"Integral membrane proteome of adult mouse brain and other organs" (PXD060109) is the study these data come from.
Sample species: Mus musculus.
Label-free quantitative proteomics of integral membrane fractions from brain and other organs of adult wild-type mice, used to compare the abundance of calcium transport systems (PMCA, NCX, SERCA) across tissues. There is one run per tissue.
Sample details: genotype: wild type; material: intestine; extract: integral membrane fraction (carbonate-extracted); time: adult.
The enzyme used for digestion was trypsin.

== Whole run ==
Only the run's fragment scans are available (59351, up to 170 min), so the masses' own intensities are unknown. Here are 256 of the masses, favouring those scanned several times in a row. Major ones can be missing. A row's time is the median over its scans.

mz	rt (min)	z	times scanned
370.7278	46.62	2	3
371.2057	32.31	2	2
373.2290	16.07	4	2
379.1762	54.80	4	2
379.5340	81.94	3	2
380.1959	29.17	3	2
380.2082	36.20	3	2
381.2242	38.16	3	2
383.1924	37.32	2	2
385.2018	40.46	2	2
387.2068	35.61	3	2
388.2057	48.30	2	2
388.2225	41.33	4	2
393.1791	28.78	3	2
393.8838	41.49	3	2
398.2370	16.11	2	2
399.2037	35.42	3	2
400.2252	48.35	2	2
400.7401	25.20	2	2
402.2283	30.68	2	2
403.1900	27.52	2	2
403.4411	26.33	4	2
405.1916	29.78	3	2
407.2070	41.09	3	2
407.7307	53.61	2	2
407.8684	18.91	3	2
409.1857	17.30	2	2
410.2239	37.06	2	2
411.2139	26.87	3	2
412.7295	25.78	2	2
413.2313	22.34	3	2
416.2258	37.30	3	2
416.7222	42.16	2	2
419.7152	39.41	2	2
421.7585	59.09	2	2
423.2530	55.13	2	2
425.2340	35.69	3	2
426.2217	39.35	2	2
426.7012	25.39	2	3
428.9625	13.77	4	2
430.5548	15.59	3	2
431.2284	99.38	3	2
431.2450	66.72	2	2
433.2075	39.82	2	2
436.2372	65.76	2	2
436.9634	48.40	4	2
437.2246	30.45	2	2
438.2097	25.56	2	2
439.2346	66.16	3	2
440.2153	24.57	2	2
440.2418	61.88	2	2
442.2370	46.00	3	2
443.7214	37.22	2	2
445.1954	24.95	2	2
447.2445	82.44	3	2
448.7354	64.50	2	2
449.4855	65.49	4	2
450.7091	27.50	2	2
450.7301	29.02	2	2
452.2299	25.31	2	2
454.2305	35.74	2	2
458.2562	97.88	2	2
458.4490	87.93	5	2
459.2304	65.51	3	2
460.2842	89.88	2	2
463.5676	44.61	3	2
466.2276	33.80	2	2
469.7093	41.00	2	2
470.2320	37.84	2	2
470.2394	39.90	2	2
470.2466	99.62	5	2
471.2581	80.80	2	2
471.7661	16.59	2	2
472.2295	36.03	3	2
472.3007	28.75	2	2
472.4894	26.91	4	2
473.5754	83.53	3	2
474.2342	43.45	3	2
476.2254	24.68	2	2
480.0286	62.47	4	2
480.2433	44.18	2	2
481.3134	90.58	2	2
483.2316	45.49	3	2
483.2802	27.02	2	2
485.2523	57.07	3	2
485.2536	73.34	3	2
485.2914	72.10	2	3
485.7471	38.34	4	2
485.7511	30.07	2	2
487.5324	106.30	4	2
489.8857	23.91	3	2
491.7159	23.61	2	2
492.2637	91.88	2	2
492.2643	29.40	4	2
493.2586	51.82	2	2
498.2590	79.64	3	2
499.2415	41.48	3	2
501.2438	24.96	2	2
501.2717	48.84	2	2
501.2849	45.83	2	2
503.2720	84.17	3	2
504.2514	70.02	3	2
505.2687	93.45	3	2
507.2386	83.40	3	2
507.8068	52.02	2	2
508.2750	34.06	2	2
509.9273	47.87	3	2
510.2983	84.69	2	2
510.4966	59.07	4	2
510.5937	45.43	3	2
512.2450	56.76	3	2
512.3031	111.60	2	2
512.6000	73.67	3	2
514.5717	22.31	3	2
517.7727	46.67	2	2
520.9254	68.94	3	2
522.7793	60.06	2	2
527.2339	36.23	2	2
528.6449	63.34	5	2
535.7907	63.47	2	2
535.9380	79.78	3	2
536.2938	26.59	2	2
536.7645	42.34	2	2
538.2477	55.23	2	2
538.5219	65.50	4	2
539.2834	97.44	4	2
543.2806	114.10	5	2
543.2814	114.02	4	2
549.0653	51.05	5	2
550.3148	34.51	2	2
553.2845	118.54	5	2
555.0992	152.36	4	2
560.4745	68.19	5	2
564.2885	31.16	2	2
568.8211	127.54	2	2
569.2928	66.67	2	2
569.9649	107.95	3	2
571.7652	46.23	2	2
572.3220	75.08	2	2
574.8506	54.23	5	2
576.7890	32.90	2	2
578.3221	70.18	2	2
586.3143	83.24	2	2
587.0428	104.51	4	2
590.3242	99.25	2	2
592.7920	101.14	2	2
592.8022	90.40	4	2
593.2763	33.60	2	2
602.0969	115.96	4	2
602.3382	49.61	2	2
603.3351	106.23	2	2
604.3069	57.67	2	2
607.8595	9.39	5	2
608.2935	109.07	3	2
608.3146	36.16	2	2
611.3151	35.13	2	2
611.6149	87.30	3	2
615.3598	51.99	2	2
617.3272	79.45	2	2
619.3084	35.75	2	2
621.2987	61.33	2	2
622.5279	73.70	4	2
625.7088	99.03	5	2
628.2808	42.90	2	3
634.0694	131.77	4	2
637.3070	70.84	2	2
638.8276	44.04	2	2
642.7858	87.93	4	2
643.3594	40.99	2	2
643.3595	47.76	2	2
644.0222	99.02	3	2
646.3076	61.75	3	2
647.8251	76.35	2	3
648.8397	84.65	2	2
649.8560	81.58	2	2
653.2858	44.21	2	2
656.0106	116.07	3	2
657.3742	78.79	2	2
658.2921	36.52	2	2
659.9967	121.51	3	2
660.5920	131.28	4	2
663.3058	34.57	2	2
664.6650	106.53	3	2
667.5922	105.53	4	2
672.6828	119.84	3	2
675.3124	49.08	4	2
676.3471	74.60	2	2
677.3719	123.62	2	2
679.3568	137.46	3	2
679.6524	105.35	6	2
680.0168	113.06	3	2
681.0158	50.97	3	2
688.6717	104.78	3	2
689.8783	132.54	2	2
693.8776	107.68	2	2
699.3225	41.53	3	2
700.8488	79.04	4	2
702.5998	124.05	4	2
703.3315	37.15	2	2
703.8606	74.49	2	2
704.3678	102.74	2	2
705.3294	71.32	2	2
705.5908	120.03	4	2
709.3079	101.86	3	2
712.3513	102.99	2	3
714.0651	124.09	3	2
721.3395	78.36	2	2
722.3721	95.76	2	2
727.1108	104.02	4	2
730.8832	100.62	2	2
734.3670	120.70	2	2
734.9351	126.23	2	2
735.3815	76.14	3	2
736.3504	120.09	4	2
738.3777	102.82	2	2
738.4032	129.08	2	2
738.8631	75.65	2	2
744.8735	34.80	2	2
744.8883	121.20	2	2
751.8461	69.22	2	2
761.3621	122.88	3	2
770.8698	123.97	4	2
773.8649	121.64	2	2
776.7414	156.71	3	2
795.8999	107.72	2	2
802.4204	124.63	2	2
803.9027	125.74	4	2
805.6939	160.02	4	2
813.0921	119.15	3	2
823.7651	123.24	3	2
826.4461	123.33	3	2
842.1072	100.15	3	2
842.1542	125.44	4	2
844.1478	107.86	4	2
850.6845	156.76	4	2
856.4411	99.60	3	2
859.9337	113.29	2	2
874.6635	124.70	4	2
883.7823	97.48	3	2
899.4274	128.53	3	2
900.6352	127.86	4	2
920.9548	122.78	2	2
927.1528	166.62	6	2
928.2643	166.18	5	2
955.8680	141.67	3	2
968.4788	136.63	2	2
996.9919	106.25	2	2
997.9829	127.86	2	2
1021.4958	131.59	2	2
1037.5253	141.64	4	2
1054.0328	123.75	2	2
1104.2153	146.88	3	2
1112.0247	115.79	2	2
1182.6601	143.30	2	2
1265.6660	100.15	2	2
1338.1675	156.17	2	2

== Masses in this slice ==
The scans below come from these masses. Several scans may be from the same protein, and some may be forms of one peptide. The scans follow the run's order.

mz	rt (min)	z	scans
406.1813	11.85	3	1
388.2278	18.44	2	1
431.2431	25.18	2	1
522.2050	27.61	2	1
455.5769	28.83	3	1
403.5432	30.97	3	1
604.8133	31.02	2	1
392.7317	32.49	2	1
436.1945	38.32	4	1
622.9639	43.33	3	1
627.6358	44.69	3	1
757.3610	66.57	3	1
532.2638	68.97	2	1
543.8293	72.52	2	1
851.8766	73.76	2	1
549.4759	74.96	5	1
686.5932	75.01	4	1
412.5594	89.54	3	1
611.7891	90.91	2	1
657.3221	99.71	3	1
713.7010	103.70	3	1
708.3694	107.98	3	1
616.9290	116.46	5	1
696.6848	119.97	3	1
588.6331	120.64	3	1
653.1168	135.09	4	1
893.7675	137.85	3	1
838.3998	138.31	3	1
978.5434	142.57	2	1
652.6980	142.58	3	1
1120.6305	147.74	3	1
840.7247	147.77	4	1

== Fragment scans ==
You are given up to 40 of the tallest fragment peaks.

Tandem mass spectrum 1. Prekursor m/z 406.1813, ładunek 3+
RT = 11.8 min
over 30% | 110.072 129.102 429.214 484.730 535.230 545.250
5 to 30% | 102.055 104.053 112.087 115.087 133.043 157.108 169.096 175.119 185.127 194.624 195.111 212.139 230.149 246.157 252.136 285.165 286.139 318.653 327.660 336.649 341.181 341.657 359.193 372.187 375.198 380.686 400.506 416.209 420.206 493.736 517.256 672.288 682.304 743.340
Marked peaks:
  175.119 y(1)+ +R
  246.157 y(2)+ +A
  375.198 y(3)+ +E
  535.230 y(4)+ +C(cam)
  672.288 y(5)+ +H
  336.649 y(5)++
  285.165 b(2)+ +RQ
  416.209 b(3)+ +M
  545.250 b(4)+ +E
  682.304 b(5)+ +H
  341.657 b(5)++
  157.108 y(1)-H2O+
  517.256 a(4)+
  400.506 precursor-NH3+++
  102.055 immonium E
  104.053 immonium M
  110.072 immonium H
  112.087 immonium R-NH3
  133.043 immonium C(cam)
What it could be:
#1 RQMEHC(cam)EAR | high

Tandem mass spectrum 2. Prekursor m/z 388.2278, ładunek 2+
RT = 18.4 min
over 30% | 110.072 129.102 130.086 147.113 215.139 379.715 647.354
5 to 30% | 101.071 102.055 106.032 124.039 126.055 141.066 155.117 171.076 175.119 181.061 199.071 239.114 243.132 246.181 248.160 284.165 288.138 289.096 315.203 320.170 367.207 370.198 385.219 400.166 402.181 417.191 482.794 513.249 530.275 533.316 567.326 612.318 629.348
Marked peaks:
  147.113 y(1)+ +K
  246.181 y(2)+ +V
  417.191 b(4)+
  530.275 b(5)+ +L
  629.348 b(6)+ +V
  129.102 y(1)-H2O+
  130.086 y(1)-NH3+
  400.166 b(4)-NH3+
  513.249 b(5)-NH3+
  612.318 b(6)-NH3+
  379.715 precursor-NH3++
What it could be:
#1 GC(pam)KGLVK | low

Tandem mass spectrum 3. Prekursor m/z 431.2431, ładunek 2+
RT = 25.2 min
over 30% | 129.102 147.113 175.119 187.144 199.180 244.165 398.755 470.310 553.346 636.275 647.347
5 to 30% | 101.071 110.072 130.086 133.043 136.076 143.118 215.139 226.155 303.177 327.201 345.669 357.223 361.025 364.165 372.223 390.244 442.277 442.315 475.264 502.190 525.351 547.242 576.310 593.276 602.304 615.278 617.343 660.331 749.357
Marked peaks:
  175.119 y(1)+ +R
  475.264 y(4)+ +QAT
  576.310 y(5)+ +T
  647.347 y(6)+ +A
  215.139 b(2)+ +TL
  187.144 a(2)+
  101.071 immonium Q
What it could be:
#1 TLATQATR | fairly high

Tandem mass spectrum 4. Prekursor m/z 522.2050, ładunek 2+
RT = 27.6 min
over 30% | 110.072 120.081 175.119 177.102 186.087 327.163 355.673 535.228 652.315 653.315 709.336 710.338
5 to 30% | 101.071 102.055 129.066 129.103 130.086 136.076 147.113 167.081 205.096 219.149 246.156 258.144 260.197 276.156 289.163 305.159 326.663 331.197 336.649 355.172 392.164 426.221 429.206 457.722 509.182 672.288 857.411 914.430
Compared with scan 1, the neutral mass is about 173.13 Da lighter. Shared peaks include that scan's y(1)+, y(2)+, y(4)+, y(5)+ and y(5)++. Shifted by that mass: scan 1's b(5)+ to 509.182 (b(4)+ here).
Marked peaks:
  175.119 y(1)+ +R
  246.156 y(2)+ +A
  535.228 y(4)+ +C(cam)E
  672.288 y(5)+ +H
  336.649 y(5)++
  509.182 b(4)+
  392.164 y(6)-H2O++
  101.071 immonium Q
  102.055 immonium E
  110.072 immonium H
What it could be:
#1 (pyro)-QMEHC(cam)EAR | high
Likely also present: GAGFGPEHNR/2 at m/z 521.25, with b(2)+ 129.066, b(3)+ 186.087, y(2)+ 289.163, y(3)+ 426.221, y(5)+ 652.315, y(6)+ 709.336

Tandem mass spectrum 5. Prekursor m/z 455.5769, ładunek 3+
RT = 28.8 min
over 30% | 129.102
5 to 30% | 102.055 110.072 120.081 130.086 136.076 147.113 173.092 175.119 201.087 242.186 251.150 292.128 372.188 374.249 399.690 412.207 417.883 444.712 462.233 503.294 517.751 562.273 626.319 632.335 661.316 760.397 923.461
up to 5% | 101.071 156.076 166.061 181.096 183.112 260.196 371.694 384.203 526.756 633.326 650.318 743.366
Marked peaks:
  175.119 y(1)+ +R
  374.249 y(3)+ +AK
  503.294 y(4)+ +E
  632.335 y(5)+ +E
  760.397 y(6)+ +Q
  923.461 y(7)+ +Y
  462.233 y(7)++
  526.756 y(8)++ +E
  562.273 y(9)++ +A
  626.319 y(10)++ +K
  417.883 y(10)+++
  242.186 b(2)+ +LK
  743.366 y(6)-NH3+
  371.694 y(6)-H2O++
  372.188 y(6)-NH3++
  517.751 y(8)-H2O++
  173.092 int. AE-CO
  201.087 int. AE
  292.128 int. YQ
  101.071 immonium Q
  102.055 immonium E
  136.076 immonium Y
What it could be:
#1 LKAEYQEEAKR | high

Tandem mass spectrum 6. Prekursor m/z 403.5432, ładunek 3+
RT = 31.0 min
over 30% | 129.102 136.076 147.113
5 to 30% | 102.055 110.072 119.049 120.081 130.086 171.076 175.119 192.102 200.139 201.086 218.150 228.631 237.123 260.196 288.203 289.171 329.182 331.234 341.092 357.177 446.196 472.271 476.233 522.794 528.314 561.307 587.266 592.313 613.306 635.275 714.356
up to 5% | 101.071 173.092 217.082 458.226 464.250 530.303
Marked peaks:
  147.113 y(1)+ +K
  218.150 y(2)+ +A
  476.233 y(4)+ +EE
  129.102 y(1)-H2O+
  130.086 y(1)-NH3+
  200.139 y(2)-H2O+
  329.182 y(3)-H2O+
  458.226 y(4)-H2O+
  587.266 y(5)-NH3+
  173.092 int. AE-CO
  201.086 int. AE
  101.071 immonium Q
  102.055 immonium E
  136.076 immonium Y
What it could be:
#1 LKAEYQEEAK | fairly high

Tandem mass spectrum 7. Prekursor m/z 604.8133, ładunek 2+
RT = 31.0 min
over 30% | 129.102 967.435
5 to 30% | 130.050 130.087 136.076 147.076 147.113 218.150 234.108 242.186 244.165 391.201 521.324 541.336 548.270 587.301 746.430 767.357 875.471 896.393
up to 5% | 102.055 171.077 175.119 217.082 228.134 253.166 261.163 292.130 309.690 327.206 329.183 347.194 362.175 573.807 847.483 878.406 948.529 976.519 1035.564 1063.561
Compared with scan 5, this peptide measures about 156.10 Da lighter. The peaks in common include that scan's b(2)+. Moved by the same mass, divided by the ion's charge: scan 5's y(3)+ to 218.150 (y(2)+ here), y(4)+ to 347.194 (y(3)+ here), y(7)+ to 767.357 (y(6)+ here), y(10)++ to 548.270 (y(9)++ here).
Marked peaks:
  147.113 y(1)+ +K
  218.150 y(2)+ +A
  347.194 y(3)+ +E
  767.357 y(6)+ +YQE
  896.393 y(7)+ +E
  967.435 y(8)+ +A
  548.270 y(9)++ +K
  242.186 b(2)+ +LK
  129.102 y(1)-H2O+
  130.087 y(1)-NH3+
  329.183 y(3)-H2O+
  102.055 immonium E
  136.076 immonium Y
What it could be:
#1 LKAEYQEEAK | high

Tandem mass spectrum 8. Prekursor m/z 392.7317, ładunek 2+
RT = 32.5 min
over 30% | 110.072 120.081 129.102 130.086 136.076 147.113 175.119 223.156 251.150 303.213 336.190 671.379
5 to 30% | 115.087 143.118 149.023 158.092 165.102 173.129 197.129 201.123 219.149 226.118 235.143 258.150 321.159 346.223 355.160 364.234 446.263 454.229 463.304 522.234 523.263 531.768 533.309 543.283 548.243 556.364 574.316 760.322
Marked peaks:
  147.113 y(1)+ +K
  446.263 y(4)+ +LGE
  574.316 y(5)+ +Q
  671.379 y(6)+ +P
  336.190 y(6)++
  129.102 y(1)-H2O+
  130.086 y(1)-NH3+
  258.150 y(2)-H2O+
What it could be:
#1 LPQLGEK | low
#2 LPQEVAK | very low
More than one peptide fits the precursor and some of the fragments.

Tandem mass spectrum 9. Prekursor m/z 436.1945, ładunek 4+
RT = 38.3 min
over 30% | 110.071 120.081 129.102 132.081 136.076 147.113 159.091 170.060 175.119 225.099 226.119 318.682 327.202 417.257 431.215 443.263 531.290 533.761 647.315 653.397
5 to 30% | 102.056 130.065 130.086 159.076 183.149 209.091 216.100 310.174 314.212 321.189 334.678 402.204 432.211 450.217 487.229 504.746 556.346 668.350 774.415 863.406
Marked peaks:
  175.119 y(1)+ +R
  431.215 y(7)++
  504.746 y(8)++ +F
  102.056 immonium E
  120.081 immonium F
What it could be:
#1 NSQGSEMFGDDDKRR | low

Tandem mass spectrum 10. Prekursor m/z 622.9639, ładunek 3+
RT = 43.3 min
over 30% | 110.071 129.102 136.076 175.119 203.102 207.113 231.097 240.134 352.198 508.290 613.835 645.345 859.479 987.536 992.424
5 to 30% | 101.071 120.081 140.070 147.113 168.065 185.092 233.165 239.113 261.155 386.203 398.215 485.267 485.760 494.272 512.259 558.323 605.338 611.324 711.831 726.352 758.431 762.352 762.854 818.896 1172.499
Marked peaks:
  147.113 y(1)+ +K
  261.155 y(2)+ +N
  398.215 y(3)+ +H
  512.259 y(4)+ +N
  611.324 y(5)+ +V
  726.352 y(6)+ +D
  711.831 y(12)++
  762.352 y(13)++ +T
  818.896 y(14)++ +I
  231.097 b(2)+ +TE
  129.102 y(1)-H2O+
  203.102 a(2)+
  352.198 int. ITH
  101.071 immonium Q
  110.071 immonium H
  762.854 y(13)++ isotope
What it could be:
#1 TEITHLGTC(cam)QDVNHNK | high
Likely also present: EKQTIHSVFR/2 at m/z 622.84, with y(1)+ 175.119, b(3)+ 386.203, y(4)+ 508.290, y(5)+ 645.345, y(6)+ 758.431, y(7)+ 859.479, y(8)+ 987.536

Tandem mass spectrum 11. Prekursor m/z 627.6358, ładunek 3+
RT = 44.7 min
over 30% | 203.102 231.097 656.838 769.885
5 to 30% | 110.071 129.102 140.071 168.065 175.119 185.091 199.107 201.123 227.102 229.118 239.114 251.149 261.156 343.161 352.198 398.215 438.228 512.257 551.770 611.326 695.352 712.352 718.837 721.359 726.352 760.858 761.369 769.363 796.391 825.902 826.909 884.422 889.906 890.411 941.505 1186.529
Relative to scan 10, the neutral mass is about 14.02 Da heavier. Recurring here: that scan's b(2)+, y(2)+, y(3)+, y(4)+, y(5)+ and y(6)+. Moved by the same mass, divided by the ion's charge: that scan's y(12)++ to 718.837, y(13)++ to 769.363, y(14)++ to 825.902.
Marked peaks:
  261.156 y(2)+ +NK
  398.215 y(3)+ +H
  512.257 y(4)+ +N
  611.326 y(5)+ +V
  726.352 y(6)+ +D
  1186.529 y(10)+
  718.837 y(12)++ +HL
  769.363 y(13)++ +T
  825.902 y(14)++ +I
  231.097 b(2)+ +TE
  129.102 y(1)-H2O+
  203.102 a(2)+
  343.161 int. QDV
  352.198 int. ITH
  110.071 immonium H
What it could be:
#1 TEITHLGTC(pam)QDVNHNK | medium

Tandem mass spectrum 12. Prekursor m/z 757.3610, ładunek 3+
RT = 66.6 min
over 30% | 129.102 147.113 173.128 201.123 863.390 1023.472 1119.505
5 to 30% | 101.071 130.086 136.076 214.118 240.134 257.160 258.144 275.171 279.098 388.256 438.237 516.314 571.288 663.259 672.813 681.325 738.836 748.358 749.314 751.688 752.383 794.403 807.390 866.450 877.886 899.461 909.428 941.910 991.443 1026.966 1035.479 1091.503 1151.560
Marked peaks:
  147.113 y(1)+ +K
  275.171 y(2)+ +Q
  388.256 y(3)+ +L
  516.314 y(4)+ +Q
  794.403 y(6)+ +YD
  909.428 y(7)+ +D
  1023.472 y(8)+ +N
  1151.560 y(9)+ +K
  1035.479 y(16)++
  201.123 b(2)+ +TV
  748.358 b(6)+
  863.390 b(7)+ +D
  991.443 b(8)+ +Q
  1119.505 b(9)+ +Q
  681.325 b(11)++ +KN
  738.836 b(12)++ +D
  877.886 b(14)++ +YD
  941.910 b(15)++ +Q
  129.102 y(1)-H2O+
  130.086 y(1)-NH3+
  257.160 y(2)-H2O+
  258.144 y(2)-NH3+
  1026.966 y(16)-NH3++
  672.813 b(11)-NH3++
  173.128 a(2)+
  1091.503 a(9)+
  751.688 precursor-NH3+++
  279.098 int. DY
  101.071 immonium Q
  136.076 immonium Y
What it could be:
#1 TVEDRFDQQKNDYDQLQK | high

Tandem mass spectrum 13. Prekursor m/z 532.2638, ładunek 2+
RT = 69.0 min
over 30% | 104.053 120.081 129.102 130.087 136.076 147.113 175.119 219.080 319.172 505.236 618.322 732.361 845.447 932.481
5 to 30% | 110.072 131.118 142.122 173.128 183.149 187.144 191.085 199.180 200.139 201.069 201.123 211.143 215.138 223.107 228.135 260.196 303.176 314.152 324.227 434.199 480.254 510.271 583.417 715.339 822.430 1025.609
Marked peaks:
  175.119 y(1)+ +R
  319.172 y(3)+ +GS
  434.199 y(4)+ +D
  505.236 y(5)+ +A
  618.322 y(6)+ +I
  732.361 y(7)+ +N
  845.447 y(8)+ +L
  932.481 y(9)+ +S
  219.080 b(2)+ +MS
  715.339 y(7)-NH3+
  201.069 b(2)-H2O+
  314.152 b(3)-H2O+
  191.085 a(2)+
  173.128 int. SL-CO
  200.139 int. LN-CO
  201.123 int. SL
  228.135 int. LN
  104.053 immonium M
What it could be:
#1 MSLNIADGSR | high

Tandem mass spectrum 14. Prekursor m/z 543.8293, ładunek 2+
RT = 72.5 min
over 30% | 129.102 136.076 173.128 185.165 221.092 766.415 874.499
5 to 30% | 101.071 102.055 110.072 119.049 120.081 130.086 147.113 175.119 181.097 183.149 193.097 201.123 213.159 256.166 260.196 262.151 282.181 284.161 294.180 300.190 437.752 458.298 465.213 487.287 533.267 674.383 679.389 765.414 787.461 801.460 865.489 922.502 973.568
Marked peaks:
  175.119 y(1)+ +R
  674.383 y(5)+
  787.461 y(6)+ +L
  874.499 y(7)+ +S
  437.752 y(7)++
  973.568 y(8)+ +V
  487.287 y(8)++
  213.159 b(2)+ +LV
  300.190 b(3)+ +S
  282.181 b(3)-H2O+
  185.165 a(2)+
  102.055 immonium E
What it could be:
#1 LVSLEELKR | high

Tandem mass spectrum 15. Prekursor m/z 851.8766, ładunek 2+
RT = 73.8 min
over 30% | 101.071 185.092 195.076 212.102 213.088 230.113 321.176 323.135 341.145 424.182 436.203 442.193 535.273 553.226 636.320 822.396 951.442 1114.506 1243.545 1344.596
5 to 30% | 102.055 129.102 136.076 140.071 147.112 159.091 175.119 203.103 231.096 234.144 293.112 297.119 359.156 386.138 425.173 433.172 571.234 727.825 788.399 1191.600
Marked peaks:
  147.112 y(1)+ +K
  234.144 y(2)+ +S
  321.176 y(3)+ +S
  436.203 y(4)+ +D
  535.273 y(5)+ +V
  636.320 y(6)+ +T
  822.396 y(7)+ +W
  951.442 y(8)+ +E
  1114.506 y(9)+ +Y
  1243.545 y(10)+ +E
  1344.596 y(11)+ +T
  231.096 b(2)+ +ET
  359.156 b(3)+ +Q
  129.102 y(1)-H2O+
  727.825 y(12)-H2O++
  213.088 b(2)-H2O+
  341.145 b(3)-H2O+
  442.193 b(4)-H2O+
  571.234 b(5)-H2O+
  102.055 a(1)+
  203.103 a(2)+
  212.102 int. TQ-H2O
  230.113 int. TQ
  293.112 int. EY
  101.071 immonium Q
  136.076 immonium Y
  159.091 immonium W
What it could be:
#1 ETQTEYEWTVDSSK | high

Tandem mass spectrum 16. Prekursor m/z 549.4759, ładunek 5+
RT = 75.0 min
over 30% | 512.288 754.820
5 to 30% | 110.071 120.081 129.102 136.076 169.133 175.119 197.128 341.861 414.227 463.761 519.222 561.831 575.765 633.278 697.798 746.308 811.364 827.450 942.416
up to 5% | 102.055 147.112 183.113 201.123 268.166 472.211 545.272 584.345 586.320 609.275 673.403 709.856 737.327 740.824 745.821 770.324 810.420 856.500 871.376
Marked peaks:
  175.119 y(1)+ +R
  827.450 y(8)+
  414.227 y(8)++
  463.761 y(9)++ +V
  512.288 y(10)++ +P
  341.861 y(10)+++
  472.211 b(4)+
  609.275 b(5)+ +H
  737.327 b(6)+ +Q
  519.222 b(9)++ +GEN
  575.765 b(10)++ +L
  633.278 b(11)++ +D
  697.798 b(12)++ +E
  754.820 b(13)++ +N
  811.364 b(14)++ +L
  810.420 y(8)-NH3+
  745.821 b(13)-H2O++
  746.308 b(13)-NH3++
  169.133 int. VP-CO
  197.128 int. VP
  268.166 int. PVA
  102.055 immonium E
  110.071 immonium H
What it could be:
#1 AREDHQGENLDENLVPVAAAEGRPR | high

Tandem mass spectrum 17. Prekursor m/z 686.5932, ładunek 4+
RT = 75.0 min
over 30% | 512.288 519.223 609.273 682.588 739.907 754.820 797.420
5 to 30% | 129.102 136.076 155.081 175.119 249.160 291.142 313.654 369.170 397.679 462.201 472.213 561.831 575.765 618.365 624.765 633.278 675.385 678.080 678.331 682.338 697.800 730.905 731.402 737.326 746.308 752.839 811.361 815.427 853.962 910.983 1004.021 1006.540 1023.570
The same neutral mass as scan 16, at another charge and at about the same time. Recurring here: scan 16's b(9)++, b(10)++, b(11)++, b(12)++, b(13)++, b(14)++, y(1)+ and y(10)++.
Marked peaks:
  175.119 y(1)+ +R
  1023.570 y(10)+
  512.288 y(10)++
  618.365 y(12)++ +LV
  675.385 y(13)++ +N
  739.907 y(14)++ +E
  797.420 y(15)++ +D
  853.962 y(16)++ +L
  910.983 y(17)++ +N
  1004.021 y(19)++ +GE
  472.213 b(4)+
  609.273 b(5)+ +H
  737.326 b(6)+ +Q
  369.170 b(6)++
  397.679 b(7)++ +G
  462.201 b(8)++ +E
  519.223 b(9)++ +N
  575.765 b(10)++ +L
  633.278 b(11)++ +D
  697.800 b(12)++ +E
  754.820 b(13)++ +N
  811.361 b(14)++ +L
  1006.540 y(10)-NH3+
  730.905 y(14)-H2O++
  624.765 b(11)-NH3++
  746.308 b(13)-NH3++
  682.338 precursor-NH3++++
  682.588 precursor-NH3++++ isotope
  731.402 y(14)-H2O++ isotope
What it could be:
#1 AREDHQGENLDENLVPVAAAEGRPR | high

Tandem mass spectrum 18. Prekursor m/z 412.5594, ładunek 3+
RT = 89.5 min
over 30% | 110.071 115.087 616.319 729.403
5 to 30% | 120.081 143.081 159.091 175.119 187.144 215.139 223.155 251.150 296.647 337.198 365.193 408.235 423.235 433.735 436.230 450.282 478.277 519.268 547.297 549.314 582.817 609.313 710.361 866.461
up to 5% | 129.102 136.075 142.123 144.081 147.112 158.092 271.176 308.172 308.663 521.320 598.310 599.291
Marked peaks:
  175.119 y(1)+ +R
  519.268 y(4)+ +SWA
  616.319 y(5)+ +P
  308.663 y(5)++
  729.403 y(6)+ +L
  866.461 y(7)+ +H
  433.735 y(7)++
  547.297 y(10)++ +GGL
  582.817 y(11)++ +A
  143.081 b(2)+ +AA
  158.092 y(1)-NH3+
  598.310 y(5)-H2O+
  599.291 y(5)-NH3+
  115.087 a(2)+
  223.155 int. LH-CO
  251.150 int. LH
  308.172 int. GLH
  365.193 int. GGLH
  110.071 immonium H
  159.091 immonium W
What it could be:
#1 AAGGLHLPSWAR | high

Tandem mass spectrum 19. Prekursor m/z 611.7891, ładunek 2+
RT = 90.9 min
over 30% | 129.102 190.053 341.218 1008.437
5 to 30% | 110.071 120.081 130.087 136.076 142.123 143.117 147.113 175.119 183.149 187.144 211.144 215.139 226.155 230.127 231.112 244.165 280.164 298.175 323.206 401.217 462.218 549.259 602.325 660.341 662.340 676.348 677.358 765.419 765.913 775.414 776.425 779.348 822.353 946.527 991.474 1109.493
Marked peaks:
  175.119 y(1)+ +R
  549.259 y(4)+ +GWM
  662.340 y(5)+ +L
  1008.437 y(8)+ +GEC(cam)
  1109.493 y(9)+ +T
  215.139 b(2)+ +LT
  187.144 a(2)+
  244.165 a(3)+
What it could be:
#1 LTGEC(cam)LGWMR | high

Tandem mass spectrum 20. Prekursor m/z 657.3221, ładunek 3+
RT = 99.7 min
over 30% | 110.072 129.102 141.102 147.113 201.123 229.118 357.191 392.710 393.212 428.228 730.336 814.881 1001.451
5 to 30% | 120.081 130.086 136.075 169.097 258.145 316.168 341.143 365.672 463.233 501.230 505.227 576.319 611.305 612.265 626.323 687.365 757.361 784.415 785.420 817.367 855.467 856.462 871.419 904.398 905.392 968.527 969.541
Marked peaks:
  147.113 y(1)+ +K
  611.305 y(5)+
  626.323 y(10)++
  757.361 y(12)++ +FD
  814.881 y(13)++ +D
  871.419 y(14)++ +I
  229.118 b(2)+ +DL
  129.102 y(1)-H2O+
  130.086 y(1)-NH3+
  258.145 y(2)-H2O+
  201.123 a(2)+
  120.081 immonium F
  136.075 immonium Y
What it could be:
#1 DLIDFDDRQQIYTAEK | fairly high

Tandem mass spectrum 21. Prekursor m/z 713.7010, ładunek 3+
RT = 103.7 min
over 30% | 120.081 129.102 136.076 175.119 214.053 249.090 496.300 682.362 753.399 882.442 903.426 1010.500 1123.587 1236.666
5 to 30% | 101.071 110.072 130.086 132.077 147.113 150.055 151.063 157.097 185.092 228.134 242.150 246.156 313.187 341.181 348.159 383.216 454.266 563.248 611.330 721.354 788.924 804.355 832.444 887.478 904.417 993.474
Marked peaks:
  175.119 y(1)+ +R
  246.156 y(2)+ +A
  383.216 y(3)+ +H
  496.300 y(4)+ +I
  611.330 y(5)+ +D
  682.362 y(6)+ +A
  753.399 y(7)+ +A
  882.442 y(8)+ +E
  1010.500 y(9)+ +Q
  1123.587 y(10)+ +L
  1236.666 y(11)+ +I
  788.924 y(15)++
  832.444 y(16)++ +S
  249.090 b(2)+ +TM(ox)
  348.159 b(3)+ +V
  563.248 b(5)+ +QS
  804.355 b(8)+ +PSG
  903.426 b(9)+ +V
  993.474 y(9)-NH3+
  185.092 b(2)-CH4SO+
  129.102 int. GV-CO
  157.097 int. GV
  228.134 int. VQ
  242.150 int. LQ
  341.181 int. PSGV
  454.266 int. PSGVI
  101.071 immonium Q
  110.072 immonium H
What it could be:
#1 TM(ox)VQSPSGVILQEAADIHAR | high

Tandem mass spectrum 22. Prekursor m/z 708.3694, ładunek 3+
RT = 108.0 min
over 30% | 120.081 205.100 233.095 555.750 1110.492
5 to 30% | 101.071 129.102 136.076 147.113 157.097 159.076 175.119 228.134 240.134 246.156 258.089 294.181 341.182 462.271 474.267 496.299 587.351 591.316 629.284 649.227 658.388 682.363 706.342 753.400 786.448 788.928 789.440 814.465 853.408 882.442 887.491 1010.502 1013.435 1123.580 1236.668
Relative to scan 21, the neutral mass is about 15.99 Da lighter. The peaks in common include that scan's y(4)+, y(6)+, y(7)+, y(8)+, y(9)+, y(10)+, y(11)+ and y(15)++. Moved by the same mass: that scan's b(2)+ to 233.095.
Marked peaks:
  175.119 y(1)+ +R
  246.156 y(2)+ +A
  496.299 y(4)+ +IH
  682.363 y(6)+ +AD
  753.400 y(7)+ +A
  882.442 y(8)+ +E
  1010.502 y(9)+ +Q
  1123.580 y(10)+ +L
  1236.668 y(11)+ +I
  788.928 y(15)++
  233.095 b(2)+ +TM
  205.100 a(2)+
  341.182 int. PSGV
  101.071 immonium Q
What it could be:
#1 TMVQSPSGVILQEAADIHAR | high
Likely also present: SAFPC(cam)FDEPAFK/2 at m/z 708.32, with y(1)+ 147.113, b(2)+ 159.076, y(2)+ 294.181, y(4)+ 462.271, y(5)+ 591.316, y(6)+ 706.342, y(7)+ 853.408, y(8)+ 1013.435, y(9)+ 1110.492

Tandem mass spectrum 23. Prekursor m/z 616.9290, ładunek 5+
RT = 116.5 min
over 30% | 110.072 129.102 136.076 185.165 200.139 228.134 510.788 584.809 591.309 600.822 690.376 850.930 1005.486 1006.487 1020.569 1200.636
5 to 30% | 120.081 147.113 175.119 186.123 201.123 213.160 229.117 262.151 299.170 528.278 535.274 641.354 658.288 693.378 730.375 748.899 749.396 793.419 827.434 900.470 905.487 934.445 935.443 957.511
Marked peaks:
  175.119 y(1)+ +R
  262.151 y(2)+ +S
  591.309 y(5)+ +SLE
  690.376 y(6)+ +V
  827.434 y(7)+ +H
  1200.636 y(10)+ +PYL
  600.822 y(10)++
  693.378 y(12)++ +GK
  793.419 y(14)++ +AE
  850.930 y(15)++ +D
  900.470 y(16)++ +V
  658.288 b(5)+
  535.274 b(9)++
  584.809 b(10)++ +V
  641.354 b(11)++ +L
  748.899 y(13)-H2O++
  749.396 y(13)-NH3++
  185.165 int. VL-CO
  186.123 int. GK
  201.123 int. SL
  213.160 int. VL
  110.072 immonium H
  136.076 immonium Y
What it could be:
#1 YKNDHINLAVLVDAEGKPYLHVSLESR | high
Likely also present: NLAC(cam)FVFAYK/2 at m/z 616.81, with y(1)+ 147.113, b(2)+ 228.134, b(3)+ 299.170, y(4)+ 528.278, y(7)+ 934.445, y(8)+ 1005.486

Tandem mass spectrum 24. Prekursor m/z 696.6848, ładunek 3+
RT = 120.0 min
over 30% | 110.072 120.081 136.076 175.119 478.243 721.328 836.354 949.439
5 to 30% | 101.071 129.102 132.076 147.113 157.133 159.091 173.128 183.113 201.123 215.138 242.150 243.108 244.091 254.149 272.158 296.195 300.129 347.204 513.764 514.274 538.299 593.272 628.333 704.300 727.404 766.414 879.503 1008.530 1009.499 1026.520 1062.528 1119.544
Marked peaks:
  175.119 y(1)+ +R
  347.204 y(3)+ +AT
  478.243 y(4)+ +M
  593.272 y(5)+ +D
  721.328 y(6)+ +Q
  836.354 y(7)+ +D
  949.439 y(8)+ +I
  1062.528 y(9)+ +L
  1119.544 y(10)+ +G
  201.123 b(2)+ +LS
  628.333 b(6)+
  727.404 b(7)+ +V
  1026.520 b(10)+ +NQG
  704.300 y(6)-NH3+
  183.113 b(2)-H2O+
  296.195 b(3)-H2O+
  1009.499 b(10)-NH3+
  173.128 a(2)+
  242.150 int. LQ
  243.108 int. NQ
  244.091 int. QD
  300.129 int. NQG
  101.071 immonium Q
What it could be:
#1 LSLQDAVNQGLIDQDMATR | high

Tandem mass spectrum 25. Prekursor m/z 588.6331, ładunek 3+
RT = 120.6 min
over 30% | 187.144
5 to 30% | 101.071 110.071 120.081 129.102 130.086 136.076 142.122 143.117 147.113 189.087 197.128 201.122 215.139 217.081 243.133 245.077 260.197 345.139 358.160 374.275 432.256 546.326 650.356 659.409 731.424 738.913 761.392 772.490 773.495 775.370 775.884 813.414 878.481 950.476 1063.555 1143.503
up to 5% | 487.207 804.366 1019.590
Marked peaks:
  147.113 y(1)+ +K
  260.197 y(2)+ +I
  650.356 y(5)+ +QDF
  813.414 y(6)+ +Y
  950.476 y(7)+ +H
  1063.555 y(8)+ +L
  215.139 b(2)+ +TI
  129.102 y(1)-H2O+
  130.086 y(1)-NH3+
  197.128 b(2)-H2O+
  187.144 a(2)+
  217.081 int. ED-CO
  243.133 int. IE
  245.077 int. ED
  358.160 int. IED
  487.207 int. EDLE
  101.071 immonium Q
  110.071 immonium H
  120.081 immonium F
  136.076 immonium Y
What it could be:
#1 TIEDLELHYQDFIK | high
Likely also present: KFVGGSGQISEQIM(ox)VLLGDKVK/4 at m/z 588.08, with y(3)+ 374.275, y(5)+ 546.326, y(6)+ 659.409, b(8)+ 761.392, y(7)+ 772.490

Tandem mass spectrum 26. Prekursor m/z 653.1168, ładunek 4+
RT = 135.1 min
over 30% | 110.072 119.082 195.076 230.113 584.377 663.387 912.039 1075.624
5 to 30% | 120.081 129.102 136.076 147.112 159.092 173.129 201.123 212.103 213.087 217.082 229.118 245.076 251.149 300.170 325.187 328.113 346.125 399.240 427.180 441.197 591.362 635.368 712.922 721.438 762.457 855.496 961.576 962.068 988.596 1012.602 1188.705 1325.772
Marked peaks:
  147.112 y(1)+ +K
  584.377 y(5)+
  721.438 y(6)+ +H
  988.596 y(9)+ +GPI
  1075.624 y(10)+ +S
  1188.705 y(11)+ +I
  1325.772 y(12)+ +H
  663.387 y(12)++
  712.922 y(13)++ +V
  762.457 y(14)++ +V
  855.496 y(15)++ +W
  912.039 y(16)++ +L
  961.576 y(17)++ +V
  230.113 b(2)+ +TQ
  129.102 y(1)-H2O+
  212.103 b(2)-H2O+
  213.087 b(2)-NH3+
  325.187 b(3)-H2O+
  441.197 b(4)-NH3+
  173.129 int. TV-CO
  201.123 int. TV
  217.082 int. DE-CO
  229.118 int. LD
  245.076 int. DE
  251.149 int. HI
  300.170 int. LW
  328.113 int. DET-H2O
  346.125 int. DET
  399.240 int. VLW
  110.072 immonium H
  159.092 immonium W
What it could be:
#1 TQLDETVLWVVHISGPIHPQVLK | high

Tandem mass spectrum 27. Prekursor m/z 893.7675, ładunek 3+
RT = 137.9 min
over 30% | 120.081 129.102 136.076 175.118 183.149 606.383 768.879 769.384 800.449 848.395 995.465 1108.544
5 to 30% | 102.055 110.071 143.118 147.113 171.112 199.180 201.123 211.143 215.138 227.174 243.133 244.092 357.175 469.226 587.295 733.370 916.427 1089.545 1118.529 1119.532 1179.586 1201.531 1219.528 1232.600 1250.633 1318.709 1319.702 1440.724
Marked peaks:
  147.113 y(1)+ +K
  733.370 y(6)+
  848.395 y(7)+ +D
  995.465 y(8)+ +F
  1108.544 y(9)+ +I
  1179.586 y(10)+ +A
  1250.633 y(11)+ +A
  916.427 b(9)+
  1219.528 b(12)+ +ESS
  129.102 y(1)-H2O+
  1232.600 y(11)-H2O+
  244.092 b(3)-H2O+
  357.175 b(4)-H2O+
  1201.531 b(12)-H2O+
  183.149 int. PL-CO
  201.123 int. SL
  211.143 int. PL
  215.138 int. LE-CO
  243.133 int. LE
  469.226 int. PLEE
  102.055 immonium E
  120.081 immonium F
What it could be:
#1 SSSLSDPLEESSPIAAIFDTENLEK | fairly high

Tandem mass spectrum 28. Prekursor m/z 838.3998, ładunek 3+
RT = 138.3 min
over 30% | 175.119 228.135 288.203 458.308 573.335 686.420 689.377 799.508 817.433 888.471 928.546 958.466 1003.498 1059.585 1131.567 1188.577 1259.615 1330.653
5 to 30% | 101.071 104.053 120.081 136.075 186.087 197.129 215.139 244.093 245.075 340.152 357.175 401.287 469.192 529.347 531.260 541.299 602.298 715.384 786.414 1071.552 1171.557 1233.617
Marked peaks:
  175.119 y(1)+ +R
  288.203 y(2)+ +I
  401.287 y(3)+ +L
  458.308 y(4)+ +G
  573.335 y(5)+ +D
  686.420 y(6)+ +I
  799.508 y(7)+ +I
  928.546 y(8)+ +E
  1059.585 y(9)+ +M
  340.152 b(3)-H2O+
  469.192 b(4)-H2O+
  215.139 a(2)+
  186.087 int. AN
  244.093 int. DQ
  245.075 int. DE
  101.071 immonium Q
  104.053 immonium M
  120.081 immonium F
  136.075 immonium Y
What it could be:
#1 ELDEYFTQANDQMEIIDGLIR | fairly high
Likely also present: ATMNLALAGDILAAGQDAQC(cam)QLLR/3 at m/z 838.76, with y(4)+ 529.347, b(5)+ 531.260, b(6)+ 602.298, y(5)+ 689.377, b(7)+ 715.384, b(8)+ 786.414, y(6)+ 817.433, y(7)+ 888.471, b(10)+ 958.466, y(8)+ 1003.498, b(11)+ 1071.552, y(10)+ 1188.577, y(11)+ 1259.615, y(12)+ 1330.653

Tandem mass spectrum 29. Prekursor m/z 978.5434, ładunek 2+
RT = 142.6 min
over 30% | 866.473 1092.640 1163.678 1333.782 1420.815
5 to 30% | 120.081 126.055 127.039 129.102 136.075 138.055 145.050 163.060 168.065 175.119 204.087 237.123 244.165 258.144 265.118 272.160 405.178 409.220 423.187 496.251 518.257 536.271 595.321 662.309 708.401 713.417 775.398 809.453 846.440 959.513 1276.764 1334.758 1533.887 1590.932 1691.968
Marked peaks:
  175.119 y(1)+ +R
  409.220 y(3)+ +AY
  496.251 y(4)+ +S
  595.321 y(5)+ +V
  708.401 y(6)+ +I
  809.453 y(7)+ +T
  866.473 y(8)+ +G
  1092.640 y(10)+ +LL
  1163.678 y(11)+ +A
  1276.764 y(12)+ +L
  1333.782 y(13)+ +G
  1420.815 y(14)+ +S
  1533.887 y(15)+ +L
  1590.932 y(16)+ +G
  1691.968 y(17)+ +T
  265.118 b(2)+ +TY
  423.187 b(4)+ +TG
  536.271 b(5)+ +L
  405.178 b(4)-H2O+
  518.257 b(5)-H2O+
  662.309 b(7)-H2O+
  775.398 b(8)-H2O+
  846.440 b(9)-H2O+
  959.513 b(10)-H2O+
  237.123 a(2)+
  258.144 int. GLS
  272.160 int. TGL
  136.075 immonium Y
What it could be:
#1 TYTGLSGLALLGTIVSAYR | high

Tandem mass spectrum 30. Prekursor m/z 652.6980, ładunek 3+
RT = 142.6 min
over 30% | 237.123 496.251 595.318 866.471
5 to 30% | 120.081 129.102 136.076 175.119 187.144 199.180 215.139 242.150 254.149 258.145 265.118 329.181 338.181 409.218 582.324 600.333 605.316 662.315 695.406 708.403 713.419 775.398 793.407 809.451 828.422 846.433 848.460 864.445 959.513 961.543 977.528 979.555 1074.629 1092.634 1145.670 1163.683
Same neutral mass as scan 29, in a different charge state and at about the same time. The peaks in common include scan 29's y(3)+, y(4)+, y(5)+, y(6)+, y(7)+, y(8)+, y(10)+ and y(11)+.
Marked peaks:
  175.119 y(1)+ +R
  338.181 y(2)+ +Y
  409.218 y(3)+ +A
  496.251 y(4)+ +S
  595.318 y(5)+ +V
  708.403 y(6)+ +I
  809.451 y(7)+ +T
  866.471 y(8)+ +G
  979.555 y(9)+ +L
  1092.634 y(10)+ +L
  1163.683 y(11)+ +A
  265.118 b(2)+ +TY
  793.407 b(8)+
  864.445 b(9)+ +A
  977.528 b(10)+ +L
  848.460 y(8)-H2O+
  961.543 y(9)-H2O+
  1074.629 y(10)-H2O+
  1145.670 y(11)-H2O+
  662.315 b(7)-H2O+
  775.398 b(8)-H2O+
  846.433 b(9)-H2O+
  959.513 b(10)-H2O+
  237.123 a(2)+
  187.144 int. TI-CO
  215.139 int. TI
  242.150 int. GLA
  258.145 int. GLS
  329.181 int. SGLA
  136.076 immonium Y
What it could be:
#1 TYTGLSGLALLGTIVSAYR | high

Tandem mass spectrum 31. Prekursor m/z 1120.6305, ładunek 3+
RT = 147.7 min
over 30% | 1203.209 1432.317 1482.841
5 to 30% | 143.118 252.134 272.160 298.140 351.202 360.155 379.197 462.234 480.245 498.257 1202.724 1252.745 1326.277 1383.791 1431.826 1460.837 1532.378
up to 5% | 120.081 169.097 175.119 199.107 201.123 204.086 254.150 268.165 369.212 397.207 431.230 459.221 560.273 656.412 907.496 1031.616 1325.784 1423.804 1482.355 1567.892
Marked peaks:
  175.119 y(1)+ +R
  1202.724 y(22)++
  1325.784 y(24)++ +FV
  1431.826 y(26)++ +PD
  1482.355 y(27)++ +T
  298.140 b(3)+ +EPA
  397.207 b(4)+ +V
  498.257 b(5)+ +T
  379.197 b(4)-H2O+
  480.245 b(5)-H2O+
  199.107 a(2)+
  369.212 a(4)+
  254.150 int. AVT-H2O
  268.165 int. PAV
  272.160 int. AVT
  360.155 int. PDF
  120.081 immonium F
What it could be:
#1 EPAVTPDFVPFVQLRPLNVVAEAGEAVLLLR | low

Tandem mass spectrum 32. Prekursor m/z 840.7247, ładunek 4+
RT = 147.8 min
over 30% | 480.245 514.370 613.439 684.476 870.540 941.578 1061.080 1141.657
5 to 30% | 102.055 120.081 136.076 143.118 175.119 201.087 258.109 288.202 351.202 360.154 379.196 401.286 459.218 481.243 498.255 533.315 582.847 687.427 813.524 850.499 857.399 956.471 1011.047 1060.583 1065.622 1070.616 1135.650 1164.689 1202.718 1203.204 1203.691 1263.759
Marked peaks:
  175.119 y(1)+ +R
  288.202 y(2)+ +L
  401.286 y(3)+ +L
  514.370 y(4)+ +L
  613.439 y(5)+ +V
  684.476 y(6)+ +A
  813.524 y(7)+ +E
  870.540 y(8)+ +G
  941.578 y(9)+ +A
  1070.616 y(10)+ +E
  1141.657 y(11)+ +A
  498.255 b(5)+
  857.399 b(8)+ +PDF
  956.471 b(9)+ +V
  1011.047 b(18)++
  1060.583 b(19)++ +V
  379.196 b(4)-H2O+
  480.245 b(5)-H2O+
  102.055 a(1)+
  201.087 int. AE
  258.109 int. EAG
  360.154 int. PDF
  120.081 immonium F
  1061.080 b(19)++ isotope
What it could be:
#1 EPAVTPDFVPFVQLRPLNVVAEAGEAVLLLR | high

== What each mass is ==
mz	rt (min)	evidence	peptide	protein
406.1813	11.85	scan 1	RQMEHC(cam)EAR	Dsp
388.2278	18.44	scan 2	GC(pam)KGLVK (only a guess)	Kiaa2013, if the peptide is right
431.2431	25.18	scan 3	TLATQATR	Arfgap3
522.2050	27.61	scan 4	(pyro)-QMEHC(cam)EAR	Dsp
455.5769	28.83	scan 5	LKAEYQEEAKR	Dsp
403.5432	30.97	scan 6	LKAEYQEEAK	Dsp
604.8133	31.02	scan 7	LKAEYQEEAK	Dsp
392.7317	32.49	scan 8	LPQLGEK (only a guess)	-
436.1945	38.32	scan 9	NSQGSEMFGDDDKRR (uncertain)	Dsp, if the peptide is right
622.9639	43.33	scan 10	TEITHLGTC(cam)QDVNHNK	Dsp
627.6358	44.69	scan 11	TEITHLGTC(pam)QDVNHNK (uncertain)	Dsp, if the peptide is right
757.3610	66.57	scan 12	TVEDRFDQQKNDYDQLQK	Dsp
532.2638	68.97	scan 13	MSLNIADGSR	Amfr
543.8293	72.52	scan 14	LVSLEELKR	Dsp
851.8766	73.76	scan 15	ETQTEYEWTVDSSK	Dsp
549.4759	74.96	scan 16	AREDHQGENLDENLVPVAAAEGRPR	Amfr
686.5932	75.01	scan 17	AREDHQGENLDENLVPVAAAEGRPR	Amfr
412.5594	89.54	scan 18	AAGGLHLPSWAR	Kiaa2013
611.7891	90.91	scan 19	LTGEC(cam)LGWMR	Dsp
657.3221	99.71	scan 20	DLIDFDDRQQIYTAEK	Dsp
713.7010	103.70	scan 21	TM(ox)VQSPSGVILQEAADIHAR	Dsp
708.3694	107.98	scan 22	TMVQSPSGVILQEAADIHAR	Dsp
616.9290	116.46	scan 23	YKNDHINLAVLVDAEGKPYLHVSLESR	Kiaa2013
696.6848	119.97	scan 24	LSLQDAVNQGLIDQDMATR	Dsp
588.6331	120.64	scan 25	TIEDLELHYQDFIK	Dsp
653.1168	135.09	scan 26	TQLDETVLWVVHISGPIHPQVLK	Kiaa2013
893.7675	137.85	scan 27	SSSLSDPLEESSPIAAIFDTENLEK	Dsp
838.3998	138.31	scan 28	ELDEYFTQANDQMEIIDGLIR	Dsp
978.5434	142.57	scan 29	TYTGLSGLALLGTIVSAYR	Amfr
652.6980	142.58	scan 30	TYTGLSGLALLGTIVSAYR	Amfr
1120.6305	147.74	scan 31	EPAVTPDFVPFVQLRPLNVVAEAGEAVLLLR (uncertain)	Kiaa2013, if the peptide is right
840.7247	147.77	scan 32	EPAVTPDFVPFVQLRPLNVVAEAGEAVLLLR	Kiaa2013

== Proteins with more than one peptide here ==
- Scans 1, 4, 5, 6, 7, 10, 12, 14, 15, 19, 20, 21, 22, 24, 25, 27 and 28: 15 peptides of Desmoplakin (Dsp, E9Q557). These scans cover residues 118-138, 199-208, 591-604, 650-665, 689-697, 995-1014, 1088-1096, 1139-1156, 1342-1352, 1964-1977, 2088-2103, 2618-2642 and 2681-2699 of its 2883 residues. Scans 9 and 11 may belong here too.
- Scans 13, 16, 17, 29 and 30: 3 peptides of E3 ubiquitin-protein ligase AMFR (Amfr, Q9R049). These scans cover residues 16-34 and 380-414 of its 643 residues.
- Scans 18, 23, 26 and 32: 4 peptides of Uncharacterized protein KIAA2013 (Kiaa2013, Q91X21). These scans cover residues 43-54, 115-145, 279-301 and 488-514 of its 634 residues. Scans 2 and 31 may belong here too.